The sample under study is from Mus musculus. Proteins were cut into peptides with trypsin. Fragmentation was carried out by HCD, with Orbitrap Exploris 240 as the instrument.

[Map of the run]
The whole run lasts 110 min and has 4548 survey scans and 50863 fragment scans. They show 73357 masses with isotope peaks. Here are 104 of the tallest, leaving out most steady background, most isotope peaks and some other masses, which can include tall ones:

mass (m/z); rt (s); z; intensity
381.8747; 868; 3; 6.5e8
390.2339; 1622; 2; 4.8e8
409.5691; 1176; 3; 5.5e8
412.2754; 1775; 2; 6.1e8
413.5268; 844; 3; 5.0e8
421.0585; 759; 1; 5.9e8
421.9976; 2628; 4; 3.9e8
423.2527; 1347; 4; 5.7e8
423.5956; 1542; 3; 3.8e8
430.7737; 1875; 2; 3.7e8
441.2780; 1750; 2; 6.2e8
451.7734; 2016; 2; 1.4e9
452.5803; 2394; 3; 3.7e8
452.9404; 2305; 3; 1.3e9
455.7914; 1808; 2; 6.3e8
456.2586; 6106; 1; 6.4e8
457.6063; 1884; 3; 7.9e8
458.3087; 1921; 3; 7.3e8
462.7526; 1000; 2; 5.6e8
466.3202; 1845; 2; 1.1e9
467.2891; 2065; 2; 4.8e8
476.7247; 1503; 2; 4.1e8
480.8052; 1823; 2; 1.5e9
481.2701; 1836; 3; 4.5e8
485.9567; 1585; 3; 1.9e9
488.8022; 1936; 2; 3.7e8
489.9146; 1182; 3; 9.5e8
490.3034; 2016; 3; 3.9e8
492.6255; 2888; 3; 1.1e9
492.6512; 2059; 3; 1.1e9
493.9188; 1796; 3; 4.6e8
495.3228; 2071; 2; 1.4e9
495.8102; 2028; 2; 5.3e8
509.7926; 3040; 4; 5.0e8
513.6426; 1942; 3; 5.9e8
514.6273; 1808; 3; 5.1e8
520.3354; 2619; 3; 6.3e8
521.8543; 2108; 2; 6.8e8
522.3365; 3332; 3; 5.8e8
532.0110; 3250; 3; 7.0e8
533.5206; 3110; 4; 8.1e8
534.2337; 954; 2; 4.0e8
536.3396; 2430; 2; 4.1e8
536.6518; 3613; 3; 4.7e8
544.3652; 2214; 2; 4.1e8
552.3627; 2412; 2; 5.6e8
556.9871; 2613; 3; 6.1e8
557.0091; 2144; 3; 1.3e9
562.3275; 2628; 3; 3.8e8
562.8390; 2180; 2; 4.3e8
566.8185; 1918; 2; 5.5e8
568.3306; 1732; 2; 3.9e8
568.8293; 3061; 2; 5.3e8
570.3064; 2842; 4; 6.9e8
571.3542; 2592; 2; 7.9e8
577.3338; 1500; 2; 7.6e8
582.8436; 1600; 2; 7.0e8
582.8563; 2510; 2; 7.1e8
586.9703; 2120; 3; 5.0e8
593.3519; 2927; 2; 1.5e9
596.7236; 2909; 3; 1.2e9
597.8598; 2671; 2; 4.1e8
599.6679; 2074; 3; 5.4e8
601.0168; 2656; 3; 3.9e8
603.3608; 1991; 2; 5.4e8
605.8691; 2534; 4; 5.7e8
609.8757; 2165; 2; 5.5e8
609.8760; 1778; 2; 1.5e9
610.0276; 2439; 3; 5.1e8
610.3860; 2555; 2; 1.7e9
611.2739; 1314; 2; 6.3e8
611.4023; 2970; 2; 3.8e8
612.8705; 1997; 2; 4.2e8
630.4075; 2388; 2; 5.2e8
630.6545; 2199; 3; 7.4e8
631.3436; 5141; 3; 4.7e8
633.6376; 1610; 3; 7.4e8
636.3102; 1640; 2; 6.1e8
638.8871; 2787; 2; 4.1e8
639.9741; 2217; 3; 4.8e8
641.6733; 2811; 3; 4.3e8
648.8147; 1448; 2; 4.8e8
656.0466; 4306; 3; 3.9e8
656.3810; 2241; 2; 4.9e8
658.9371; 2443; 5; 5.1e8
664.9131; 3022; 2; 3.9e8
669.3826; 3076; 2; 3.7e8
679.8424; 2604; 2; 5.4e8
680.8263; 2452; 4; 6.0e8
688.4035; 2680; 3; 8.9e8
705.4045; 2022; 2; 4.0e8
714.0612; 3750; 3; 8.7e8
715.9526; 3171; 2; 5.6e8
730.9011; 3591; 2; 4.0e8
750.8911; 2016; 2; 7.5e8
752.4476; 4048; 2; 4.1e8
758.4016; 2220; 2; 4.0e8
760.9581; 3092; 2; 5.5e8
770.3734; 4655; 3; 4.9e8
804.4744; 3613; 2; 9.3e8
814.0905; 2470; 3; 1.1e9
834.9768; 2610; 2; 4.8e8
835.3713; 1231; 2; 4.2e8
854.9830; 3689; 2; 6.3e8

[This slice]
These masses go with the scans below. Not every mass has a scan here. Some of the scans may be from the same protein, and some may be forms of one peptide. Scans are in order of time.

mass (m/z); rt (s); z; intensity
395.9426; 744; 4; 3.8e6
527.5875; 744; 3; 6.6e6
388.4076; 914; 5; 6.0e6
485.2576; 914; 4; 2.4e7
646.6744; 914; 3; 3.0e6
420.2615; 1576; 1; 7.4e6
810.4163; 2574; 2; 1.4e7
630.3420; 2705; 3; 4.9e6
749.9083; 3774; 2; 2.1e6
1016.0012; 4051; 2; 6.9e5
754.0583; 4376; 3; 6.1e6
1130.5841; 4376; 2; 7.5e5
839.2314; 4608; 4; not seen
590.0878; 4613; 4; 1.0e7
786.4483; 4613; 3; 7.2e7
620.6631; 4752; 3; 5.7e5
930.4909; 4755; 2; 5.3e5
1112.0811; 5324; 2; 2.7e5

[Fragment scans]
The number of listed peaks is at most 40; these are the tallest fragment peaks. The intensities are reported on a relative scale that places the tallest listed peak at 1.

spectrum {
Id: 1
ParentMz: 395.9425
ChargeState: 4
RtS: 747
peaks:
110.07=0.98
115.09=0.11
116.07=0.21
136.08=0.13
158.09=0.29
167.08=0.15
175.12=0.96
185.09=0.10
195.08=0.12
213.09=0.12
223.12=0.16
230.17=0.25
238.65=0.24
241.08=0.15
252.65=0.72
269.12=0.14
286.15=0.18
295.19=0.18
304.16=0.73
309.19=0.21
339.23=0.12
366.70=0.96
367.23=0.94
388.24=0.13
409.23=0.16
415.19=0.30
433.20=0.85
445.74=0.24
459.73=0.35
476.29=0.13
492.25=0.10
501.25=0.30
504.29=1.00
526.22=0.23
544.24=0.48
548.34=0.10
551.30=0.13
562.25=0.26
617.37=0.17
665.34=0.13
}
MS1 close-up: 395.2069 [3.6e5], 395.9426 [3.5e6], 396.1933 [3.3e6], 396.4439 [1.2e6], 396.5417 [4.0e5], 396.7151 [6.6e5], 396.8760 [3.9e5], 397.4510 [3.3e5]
Rank 1: [TMT6plex]-HHLDGETEEER 99%
Source protein: Glutathione S-transferase Mu 1 (Gstm1, P10649)
Matched peaks:
- Imm-H, 110.07
- y1-17, 158.09
- y1, 175.12
- whole tag, 230.17
- b2^2, 252.65
- y2-18, 286.15
- y2, 304.16
- b3^2, 309.19
- a1, 339.23
- b4^2, 366.70
- b1, 367.23
- y3-18, 415.19
- y3, 433.20
- b6^2, 459.73
- a2, 476.29
- b7-18^2, 501.25
- b2, 504.29
- y4-18, 544.24
- y4, 562.25
- b3, 617.37

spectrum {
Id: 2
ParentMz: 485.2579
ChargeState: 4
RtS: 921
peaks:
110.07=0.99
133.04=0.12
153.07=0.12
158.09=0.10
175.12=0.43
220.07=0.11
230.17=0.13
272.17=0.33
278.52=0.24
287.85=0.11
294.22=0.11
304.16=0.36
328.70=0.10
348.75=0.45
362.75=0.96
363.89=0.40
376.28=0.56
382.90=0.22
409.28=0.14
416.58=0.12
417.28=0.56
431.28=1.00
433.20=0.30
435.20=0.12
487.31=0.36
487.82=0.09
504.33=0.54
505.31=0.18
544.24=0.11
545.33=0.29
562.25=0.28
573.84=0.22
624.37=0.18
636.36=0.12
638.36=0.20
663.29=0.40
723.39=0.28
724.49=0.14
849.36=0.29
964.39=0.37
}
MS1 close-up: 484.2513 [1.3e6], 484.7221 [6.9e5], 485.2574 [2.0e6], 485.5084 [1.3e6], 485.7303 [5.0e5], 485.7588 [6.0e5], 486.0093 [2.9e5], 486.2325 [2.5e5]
Against scan 1, this peptide measures about 357.26 Da heavier. Shared peaks include that scan's y1, y2, y3 and y4. Shifted by that mass, divided by the ion's charge: that scan's b1 to 724.49 (b2 here), b2^2 to 431.28 (b3^2 here), b3^2 to 487.82 (b4^2 here), b4^2 to 545.33 (b5^2 here), b6^2 to 638.36 (b7^2 here).
Rank 1: [TMT6plex]-K[TMT6plex]HHLDGETEEER 99%
Source protein: Glutathione S-transferase Mu 1 (Gstm1, P10649)
Matched peaks:
- Imm-H, 110.07
- y1-17, 158.09
- y1, 175.12
- whole tag, 230.17
- b3^3, 287.85
- b1^2, 294.22
- y2, 304.16
- b2^2, 362.75
- b5^3, 363.89
- b6^3, 382.90
- b3^2, 431.28
- y3, 433.20
- b4^2, 487.82
- y4-18, 544.24
- b5^2, 545.33
- y4, 562.25
- b6^2, 573.84
- b7^2, 638.36
- y5, 663.29
- b2, 724.49
- y7, 849.36
- y8, 964.39

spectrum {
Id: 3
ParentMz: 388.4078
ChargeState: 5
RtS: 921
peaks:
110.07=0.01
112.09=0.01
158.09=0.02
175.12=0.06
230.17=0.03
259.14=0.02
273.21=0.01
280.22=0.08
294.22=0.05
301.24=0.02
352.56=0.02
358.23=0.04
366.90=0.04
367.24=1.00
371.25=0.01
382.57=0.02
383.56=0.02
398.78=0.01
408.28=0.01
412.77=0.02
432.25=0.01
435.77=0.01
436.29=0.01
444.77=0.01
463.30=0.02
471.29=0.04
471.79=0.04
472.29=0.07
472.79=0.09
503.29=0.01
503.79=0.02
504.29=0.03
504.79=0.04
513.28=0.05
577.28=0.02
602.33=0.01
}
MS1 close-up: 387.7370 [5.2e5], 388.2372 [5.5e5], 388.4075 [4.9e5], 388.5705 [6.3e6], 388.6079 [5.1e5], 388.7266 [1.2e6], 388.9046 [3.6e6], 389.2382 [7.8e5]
Rank 1: [TMT6plex]-K[TMT6plex]HHLDGETEEER 60%
Source protein: Glutathione S-transferase Mu 1 (Gstm1, P10649), if the peptide is right
Matched peaks:
- Imm-H, 110.07
- Imm-R-17, 112.09
- y1-17, 158.09
- y1, 175.12
- whole tag, 230.17
- b1^2, 294.22

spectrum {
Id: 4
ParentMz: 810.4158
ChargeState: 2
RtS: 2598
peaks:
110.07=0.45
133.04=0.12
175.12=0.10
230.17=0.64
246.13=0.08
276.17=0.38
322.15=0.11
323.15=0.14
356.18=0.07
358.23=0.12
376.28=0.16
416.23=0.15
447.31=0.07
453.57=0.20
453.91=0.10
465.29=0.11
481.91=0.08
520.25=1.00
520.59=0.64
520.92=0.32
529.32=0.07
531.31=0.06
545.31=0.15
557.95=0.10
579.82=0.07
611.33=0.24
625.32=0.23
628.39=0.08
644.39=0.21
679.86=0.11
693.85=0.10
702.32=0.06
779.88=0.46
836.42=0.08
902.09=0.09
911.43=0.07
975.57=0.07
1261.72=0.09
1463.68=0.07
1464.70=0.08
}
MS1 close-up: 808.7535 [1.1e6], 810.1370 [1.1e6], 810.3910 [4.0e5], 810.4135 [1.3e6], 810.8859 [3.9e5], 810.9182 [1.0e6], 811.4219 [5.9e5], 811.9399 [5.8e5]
Rank 1: [TMT6plex]-ADIVENQVMDTR 90%
Source protein: Glutathione S-transferase Mu 1 (Gstm1, P10649)
Matched peaks:
- y1, 175.12
- whole tag, 230.17
- y2, 276.17
- b2, 416.23
- b3, 529.32
- b4, 628.39

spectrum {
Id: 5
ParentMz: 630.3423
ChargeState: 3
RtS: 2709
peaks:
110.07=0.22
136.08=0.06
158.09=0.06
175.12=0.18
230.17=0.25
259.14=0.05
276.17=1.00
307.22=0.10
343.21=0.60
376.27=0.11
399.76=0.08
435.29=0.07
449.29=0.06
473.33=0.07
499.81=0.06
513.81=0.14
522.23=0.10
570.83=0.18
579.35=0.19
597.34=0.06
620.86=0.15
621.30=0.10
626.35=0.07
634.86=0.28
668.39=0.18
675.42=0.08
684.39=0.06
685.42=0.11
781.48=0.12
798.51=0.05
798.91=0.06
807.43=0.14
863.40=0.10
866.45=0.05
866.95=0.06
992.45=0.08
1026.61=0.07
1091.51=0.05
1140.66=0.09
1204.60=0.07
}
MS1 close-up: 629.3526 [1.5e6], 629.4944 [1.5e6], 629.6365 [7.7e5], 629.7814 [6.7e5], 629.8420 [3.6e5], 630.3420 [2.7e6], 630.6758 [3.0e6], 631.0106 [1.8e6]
Compared with scan 4, the neutral mass is about 269.19 Da heavier. Recurring here: that scan's y1 and y2. Moved by the same mass: scan 4's b2 to 685.42 (b4 here), b3 to 798.51 (b5 here).
Rank 1: [TMT6plex]-IRADIVENQVMDTR 99%
Source protein: Glutathione S-transferase Mu 1 (Gstm1, P10649)
Matched peaks:
- y1-17, 158.09
- y1, 175.12
- whole tag, 230.17
- y2-17, 259.14
- y2, 276.17
- b4^2, 343.21
- b5^2, 399.76
- b6^2, 449.29
- b7^2, 513.81
- y4, 522.23
- b8^2, 570.83
- y5, 621.30
- b9-17^2, 626.35
- b9^2, 634.86
- b4-17, 668.39
- b10^2, 684.39
- b4, 685.42
- b5-17, 781.48
- b5, 798.51
- b12-17^2, 798.91
- b12^2, 807.43
- y7, 863.40
- y8, 992.45
- b7, 1026.61
- y9, 1091.51
- b8, 1140.66
- y10, 1204.60

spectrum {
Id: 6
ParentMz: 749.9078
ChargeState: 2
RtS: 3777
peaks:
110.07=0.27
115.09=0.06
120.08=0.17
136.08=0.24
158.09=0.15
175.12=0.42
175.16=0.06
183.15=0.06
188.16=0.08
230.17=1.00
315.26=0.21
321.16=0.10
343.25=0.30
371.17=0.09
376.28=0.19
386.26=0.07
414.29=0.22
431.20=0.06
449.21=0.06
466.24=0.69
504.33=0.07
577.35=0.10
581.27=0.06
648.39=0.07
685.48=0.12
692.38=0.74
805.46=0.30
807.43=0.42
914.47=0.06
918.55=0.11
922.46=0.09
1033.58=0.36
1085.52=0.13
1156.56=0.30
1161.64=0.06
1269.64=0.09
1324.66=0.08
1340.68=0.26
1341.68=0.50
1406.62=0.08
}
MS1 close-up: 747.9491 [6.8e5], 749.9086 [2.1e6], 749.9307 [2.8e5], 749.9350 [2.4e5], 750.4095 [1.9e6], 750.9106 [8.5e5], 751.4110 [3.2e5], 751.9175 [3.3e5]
Rank 1: [TMT6plex]-LAYDILDQYR 99%
Source protein: Glutathione S-transferase Mu 1 (Gstm1, P10649) (or a close relative)
Matched peaks:
- Imm-Y, 136.08
- y1-17, 158.09
- y1, 175.12
- whole tag, 230.17
- a1, 315.26
- y2-17, 321.16
- b1, 343.25
- b2, 414.29
- y3-17, 449.21
- y3, 466.24
- b3, 577.35
- y4, 581.27
- b4, 692.38
- b5, 805.46
- y6, 807.43
- b6, 918.55
- y7, 922.46
- b7, 1033.58
- y8, 1085.52
- y9, 1156.56
- b8, 1161.64

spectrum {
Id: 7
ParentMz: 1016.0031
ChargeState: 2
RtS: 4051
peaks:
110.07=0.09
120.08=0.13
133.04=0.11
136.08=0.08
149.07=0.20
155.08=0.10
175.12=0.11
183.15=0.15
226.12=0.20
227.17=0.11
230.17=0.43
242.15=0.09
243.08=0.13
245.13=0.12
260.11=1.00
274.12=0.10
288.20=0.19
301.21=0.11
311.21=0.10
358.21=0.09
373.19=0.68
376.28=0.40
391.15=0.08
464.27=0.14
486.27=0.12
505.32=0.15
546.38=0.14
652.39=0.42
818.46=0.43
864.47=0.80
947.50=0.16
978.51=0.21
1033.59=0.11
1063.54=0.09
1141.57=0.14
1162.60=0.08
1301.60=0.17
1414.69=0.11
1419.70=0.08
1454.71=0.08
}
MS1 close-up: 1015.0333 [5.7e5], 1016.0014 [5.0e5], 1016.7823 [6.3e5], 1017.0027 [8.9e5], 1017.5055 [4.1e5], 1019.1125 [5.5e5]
Rank 1: MQLIMLC[Carbamidomethyl]YNPDFEK[TMT6plex] 99%
Source protein: Glutathione S-transferase Mu 1 (Gstm1, P10649)
Matched peaks:
- Imm-F, 120.08
- Imm-C(cam), 133.04
- Imm-Y, 136.08
- int(LI), 227.17
- whole tag, 230.17
- int(QL), 242.15
- b2-17, 243.08
- int(IM), 245.13
- b2, 260.11
- int(LC[Carbamidomethyl]), 274.12
- int(LIM), 358.21
- b3, 373.19
- y1, 376.28
- b4, 486.27
- y2, 505.32
- y3, 652.39
- y5, 864.47
- y6, 978.51
- y7, 1141.57
- y8, 1301.60
- y9, 1414.69

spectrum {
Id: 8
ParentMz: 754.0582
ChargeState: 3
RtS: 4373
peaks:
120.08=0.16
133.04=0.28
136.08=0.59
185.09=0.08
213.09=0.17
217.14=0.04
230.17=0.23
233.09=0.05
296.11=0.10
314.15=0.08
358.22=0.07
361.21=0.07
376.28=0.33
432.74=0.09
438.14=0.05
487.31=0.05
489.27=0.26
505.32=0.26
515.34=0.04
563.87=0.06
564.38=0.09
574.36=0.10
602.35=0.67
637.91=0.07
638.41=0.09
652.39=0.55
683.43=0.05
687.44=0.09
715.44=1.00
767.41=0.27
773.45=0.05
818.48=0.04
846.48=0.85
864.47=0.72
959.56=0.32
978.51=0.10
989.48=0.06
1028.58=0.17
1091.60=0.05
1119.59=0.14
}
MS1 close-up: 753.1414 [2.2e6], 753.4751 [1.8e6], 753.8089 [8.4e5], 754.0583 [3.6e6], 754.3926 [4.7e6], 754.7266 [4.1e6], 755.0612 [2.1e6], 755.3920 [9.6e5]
Against scan 7, the neutral mass is about 229.16 Da heavier. The peaks in common include scan 7's y1, y2, y3, y5 and y6. Moved by the same mass: that scan's b2 to 489.27, b3 to 602.35, b4 to 715.44.
Rank 1: [TMT6plex]-MQLIMLC[Carbamidomethyl]YNPDFEK[TMT6plex] 99%
Source protein: Glutathione S-transferase Mu 1 (Gstm1, P10649)
Matched peaks:
- Imm-F, 120.08
- Imm-C(cam), 133.04
- Imm-Y, 136.08
- int(PD-28), 185.09
- int(PD), 213.09
- whole tag, 230.17
- b1, 361.21
- y1, 376.28
- y5^2, 432.74
- int(C[Carbamidomethyl]YN), 438.14
- y2-18, 487.31
- b2, 489.27
- y2, 505.32
- a3, 574.36
- b3, 602.35
- y3, 652.39
- a4, 687.44
- b4, 715.44
- y4, 767.41
- a5, 818.48
- b5, 846.48
- y5, 864.47
- b6, 959.56
- y6, 978.51
- a7, 1091.60
- b7, 1119.59

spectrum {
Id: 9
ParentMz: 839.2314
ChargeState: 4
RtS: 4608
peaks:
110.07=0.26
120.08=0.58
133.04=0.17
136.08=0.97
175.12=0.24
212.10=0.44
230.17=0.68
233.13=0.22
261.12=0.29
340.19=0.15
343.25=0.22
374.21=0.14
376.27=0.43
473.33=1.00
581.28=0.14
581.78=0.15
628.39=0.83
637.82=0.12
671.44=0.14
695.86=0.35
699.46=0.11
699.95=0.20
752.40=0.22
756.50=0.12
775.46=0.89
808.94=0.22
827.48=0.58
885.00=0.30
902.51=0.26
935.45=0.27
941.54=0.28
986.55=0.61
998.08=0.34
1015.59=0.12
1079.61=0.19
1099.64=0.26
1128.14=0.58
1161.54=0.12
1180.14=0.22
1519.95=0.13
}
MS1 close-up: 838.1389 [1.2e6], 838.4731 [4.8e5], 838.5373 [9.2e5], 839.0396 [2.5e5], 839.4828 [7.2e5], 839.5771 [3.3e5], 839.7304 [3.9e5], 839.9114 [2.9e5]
Rank 1: [TMT6plex]-LGLDFPNLPYLIDGSHK[TMT6plex]ITQSNAILR 99%
Source protein: Glutathione S-transferase Mu 1 (Gstm1, P10649) (or a close relative)
Matched peaks:
- Imm-H, 110.07
- Imm-F, 120.08
- Imm-Y, 136.08
- y1, 175.12
- int(PN), 212.10
- whole tag, 230.17
- int(PY-28), 233.13
- int(PY), 261.12
- b1, 343.25
- int(LPY), 374.21
- b4, 628.39
- b5, 775.46
- y13^2, 827.48
- y14^2, 885.00
- y8, 902.51
- y15^2, 941.54
- b7, 986.55
- y16^2, 998.08
- y9, 1015.59
- y17^2, 1079.61
- b8, 1099.64
- y18^2, 1128.14

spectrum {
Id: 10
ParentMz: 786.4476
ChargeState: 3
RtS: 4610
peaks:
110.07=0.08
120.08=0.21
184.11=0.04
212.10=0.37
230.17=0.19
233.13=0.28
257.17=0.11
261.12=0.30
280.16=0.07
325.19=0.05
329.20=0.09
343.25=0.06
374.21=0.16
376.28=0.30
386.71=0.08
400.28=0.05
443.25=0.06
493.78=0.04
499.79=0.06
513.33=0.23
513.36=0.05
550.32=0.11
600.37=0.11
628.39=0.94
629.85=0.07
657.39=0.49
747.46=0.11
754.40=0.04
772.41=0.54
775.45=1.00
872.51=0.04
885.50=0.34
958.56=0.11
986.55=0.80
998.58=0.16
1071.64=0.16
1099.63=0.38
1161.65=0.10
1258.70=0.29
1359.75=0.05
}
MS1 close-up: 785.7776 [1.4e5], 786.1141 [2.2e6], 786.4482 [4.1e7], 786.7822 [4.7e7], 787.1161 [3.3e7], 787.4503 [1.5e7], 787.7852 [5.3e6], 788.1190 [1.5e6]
Relative to scan 9, the neutral mass is about 996.58 Da lighter. Shared peaks include scan 9's b1, b4, b5, b7 and b8. Shifted by that mass, divided by the ion's charge: scan 9's y13^2 to 329.20 (y4^2 here), y14^2 to 386.71 (y5^2 here), y15^2 to 443.25 (y6^2 here), y16^2 to 499.79 (y7^2 here), y18^2 to 629.85 (y9^2 here).
Rank 1: [TMT6plex]-LGLDFPNLPYLIDGSHK[TMT6plex] 99%
Source protein: Glutathione S-transferase Mu 1 (Gstm1, P10649) (or a close relative)
Matched peaks:
- Imm-H, 110.07
- Imm-F, 120.08
- int(PN-28), 184.11
- int(PN), 212.10
- whole tag, 230.17
- int(PY-28), 233.13
- y2^2, 257.17
- int(PY), 261.12
- int(PNL), 325.19
- y4^2, 329.20
- b1, 343.25
- int(LPY), 374.21
- y1, 376.28
- y5^2, 386.71
- b2, 400.28
- y6^2, 443.25
- y7^2, 499.79
- y2, 513.33
- b3, 513.36
- y3, 600.37
- b4, 628.39
- y9^2, 629.85
- y4, 657.39
- a5, 747.46
- y5-18, 754.40
- y5, 772.41
- b5, 775.45
- b6, 872.51
- y6, 885.50
- a7, 958.56
- b7, 986.55
- y7, 998.58
- a8, 1071.64
- b8, 1099.63
- y8, 1161.65
- y9, 1258.70
- b10, 1359.75

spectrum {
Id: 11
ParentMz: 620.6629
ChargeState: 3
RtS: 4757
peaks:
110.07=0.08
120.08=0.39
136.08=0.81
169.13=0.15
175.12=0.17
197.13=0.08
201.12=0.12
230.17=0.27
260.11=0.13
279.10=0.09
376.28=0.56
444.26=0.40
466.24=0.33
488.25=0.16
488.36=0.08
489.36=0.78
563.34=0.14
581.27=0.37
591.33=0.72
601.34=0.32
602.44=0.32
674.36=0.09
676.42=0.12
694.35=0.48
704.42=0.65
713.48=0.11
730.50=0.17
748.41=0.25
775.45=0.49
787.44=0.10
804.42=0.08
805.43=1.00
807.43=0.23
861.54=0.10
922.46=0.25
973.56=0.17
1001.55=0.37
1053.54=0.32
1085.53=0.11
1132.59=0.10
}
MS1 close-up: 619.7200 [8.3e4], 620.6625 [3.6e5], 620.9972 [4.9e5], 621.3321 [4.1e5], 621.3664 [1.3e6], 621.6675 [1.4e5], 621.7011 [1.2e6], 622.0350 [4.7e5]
Against scan 6, the neutral mass is about 361.17 Da heavier. Recurring here: that scan's y1, y3, y4, y6, y7 and y8. Moved by the same mass: scan 6's b1 to 704.42 (b4 here), b2 to 775.45 (b5 here), b4 to 1053.54 (b7 here).
Rank 1: [TMT6plex]-VDFLAYDILDQYR 99%
Source protein: Glutathione S-transferase Mu 1 (Gstm1, P10649) (or a close relative)
Matched peaks:
- Imm-F, 120.08
- Imm-Y, 136.08
- y1, 175.12
- whole tag, 230.17
- int(YD), 279.10
- b2, 444.26
- y3, 466.24
- a3, 563.34
- y4, 581.27
- b3, 591.33
- a4, 676.42
- y5, 694.35
- b4, 704.42
- b5, 775.45
- y6, 807.43
- y7, 922.46
- b7, 1053.54
- y8, 1085.53

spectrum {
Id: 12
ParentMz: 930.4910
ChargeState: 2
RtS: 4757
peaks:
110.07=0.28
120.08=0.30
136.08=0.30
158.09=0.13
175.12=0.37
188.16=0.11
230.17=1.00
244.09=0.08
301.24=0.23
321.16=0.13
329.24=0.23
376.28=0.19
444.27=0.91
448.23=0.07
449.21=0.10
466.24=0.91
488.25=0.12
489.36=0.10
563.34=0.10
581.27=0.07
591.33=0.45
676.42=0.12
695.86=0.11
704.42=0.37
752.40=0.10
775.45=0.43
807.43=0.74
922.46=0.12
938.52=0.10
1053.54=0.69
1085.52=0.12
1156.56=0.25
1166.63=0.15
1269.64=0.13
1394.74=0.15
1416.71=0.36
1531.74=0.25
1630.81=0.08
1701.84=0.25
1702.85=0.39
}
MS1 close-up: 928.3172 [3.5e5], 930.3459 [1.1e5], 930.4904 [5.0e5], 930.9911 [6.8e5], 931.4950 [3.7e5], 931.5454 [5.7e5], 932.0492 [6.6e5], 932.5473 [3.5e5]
The same neutral mass as scan 11, in a different charge state and at about the same time. Shared peaks include that scan's b5, b7, y1, y3, y4, y6, y7 and y8.
Rank 1: [TMT6plex]-VDFLAYDILDQYR 99%
Source protein: Glutathione S-transferase Mu 1 (Gstm1, P10649) (or a close relative)
Matched peaks:
- Imm-F, 120.08
- Imm-Y, 136.08
- y1-17, 158.09
- y1, 175.12
- whole tag, 230.17
- int(DQ), 244.09
- a1, 301.24
- y2-17, 321.16
- b1, 329.24
- b2, 444.27
- y3-18, 448.23
- y3-17, 449.21
- y3, 466.24
- a3, 563.34
- y4, 581.27
- b3, 591.33
- a4, 676.42
- b4, 704.42
- b5, 775.45
- y6, 807.43
- y7, 922.46
- b6, 938.52
- b7, 1053.54
- y8, 1085.52
- y9, 1156.56
- b8, 1166.63
- y10, 1269.64
- b10, 1394.74
- y11, 1416.71
- y12, 1531.74

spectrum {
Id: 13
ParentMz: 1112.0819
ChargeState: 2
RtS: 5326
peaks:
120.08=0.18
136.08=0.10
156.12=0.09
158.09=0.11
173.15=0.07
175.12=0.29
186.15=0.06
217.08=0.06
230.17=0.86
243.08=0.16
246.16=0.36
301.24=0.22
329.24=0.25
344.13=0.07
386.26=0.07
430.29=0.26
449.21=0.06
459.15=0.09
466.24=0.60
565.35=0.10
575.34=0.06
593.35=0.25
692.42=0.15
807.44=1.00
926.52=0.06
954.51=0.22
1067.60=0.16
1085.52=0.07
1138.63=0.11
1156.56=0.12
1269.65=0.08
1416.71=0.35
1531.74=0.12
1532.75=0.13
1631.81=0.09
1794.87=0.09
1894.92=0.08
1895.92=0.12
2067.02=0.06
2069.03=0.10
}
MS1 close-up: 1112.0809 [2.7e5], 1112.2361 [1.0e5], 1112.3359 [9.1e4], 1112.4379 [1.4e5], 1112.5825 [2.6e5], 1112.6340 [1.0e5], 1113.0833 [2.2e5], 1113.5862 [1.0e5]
Relative to scan 12, the neutral mass is about 363.18 Da heavier. Shared peaks include scan 12's b1, y1, y3, y8, y9, y10 and y12. Moved by the same mass: scan 12's b2 to 807.44 (b5 here), b3 to 954.51 (b6 here), b4 to 1067.60 (b7 here), b5 to 1138.63 (b8 here), b7 to 1416.71 (b10 here).
Rank 1: [TMT6plex]-VTYVDFLAYDILDQYR 99%
Source protein: Glutathione S-transferase Mu 1 (Gstm1, P10649) (or a close relative)
Matched peaks:
- Imm-F, 120.08
- Imm-Y, 136.08
- y1-17, 158.09
- y1, 175.12
- whole tag, 230.17
- a1, 301.24
- b1, 329.24
- b2, 430.29
- y3-17, 449.21
- y3, 466.24
- a3, 565.35
- b3-18, 575.34
- b3, 593.35
- b4, 692.42
- b5, 807.44
- a6, 926.52
- b6, 954.51
- b7, 1067.60
- y8, 1085.52
- b8, 1138.63
- y9, 1156.56
- y10, 1269.65
- b10, 1416.71
- y12, 1531.74
- y12 M+1, 1532.75
- y15, 1894.92
- y15 M+1, 1895.92

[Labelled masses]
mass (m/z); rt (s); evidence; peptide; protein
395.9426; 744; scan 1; [TMT6plex]-HHLDGETEEER; Gstm1
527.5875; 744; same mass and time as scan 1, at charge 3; [TMT6plex]-HHLDGETEEER; Gstm1
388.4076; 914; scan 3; [TMT6plex]-K[TMT6plex]HHLDGETEEER (uncertain); Gstm1, if the peptide is right
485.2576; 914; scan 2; [TMT6plex]-K[TMT6plex]HHLDGETEEER; Gstm1
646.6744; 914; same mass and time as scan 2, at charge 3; [TMT6plex]-K[TMT6plex]HHLDGETEEER; Gstm1
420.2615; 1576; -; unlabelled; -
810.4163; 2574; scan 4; [TMT6plex]-ADIVENQVMDTR; Gstm1
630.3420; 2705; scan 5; [TMT6plex]-IRADIVENQVMDTR; Gstm1
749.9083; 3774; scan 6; [TMT6plex]-LAYDILDQYR; Gstm1 (or a close relative)
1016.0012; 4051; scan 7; MQLIMLC[Carbamidomethyl]YNPDFEK[TMT6plex]; Gstm1
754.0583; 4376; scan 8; [TMT6plex]-MQLIMLC[Carbamidomethyl]YNPDFEK[TMT6plex]; Gstm1
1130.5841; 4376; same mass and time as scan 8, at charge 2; [TMT6plex]-MQLIMLC[Carbamidomethyl]YNPDFEK[TMT6plex]; Gstm1
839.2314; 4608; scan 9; [TMT6plex]-LGLDFPNLPYLIDGSHK[TMT6plex]ITQSNAILR; Gstm1 (or a close relative)
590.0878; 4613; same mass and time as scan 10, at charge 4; [TMT6plex]-LGLDFPNLPYLIDGSHK[TMT6plex]; Gstm1 (or a close relative)
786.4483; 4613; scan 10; [TMT6plex]-LGLDFPNLPYLIDGSHK[TMT6plex]; Gstm1 (or a close relative)
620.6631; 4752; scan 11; [TMT6plex]-VDFLAYDILDQYR; Gstm1 (or a close relative)
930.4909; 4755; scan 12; [TMT6plex]-VDFLAYDILDQYR; Gstm1 (or a close relative)
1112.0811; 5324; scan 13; [TMT6plex]-VTYVDFLAYDILDQYR; Gstm1 (or a close relative)

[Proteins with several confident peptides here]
- Scans 1, 2, 4, 5, 6, 7, 8, 9, 10, 11, 12 and 13: 10 peptides of Glutathione S-transferase Mu 1 (Gstm1, P10649). These scans cover residues 53-78, 83-122 and 153-168 of its 218 residues. 5 of the peptides could also come from a close relative. Scan 3 may belong here too.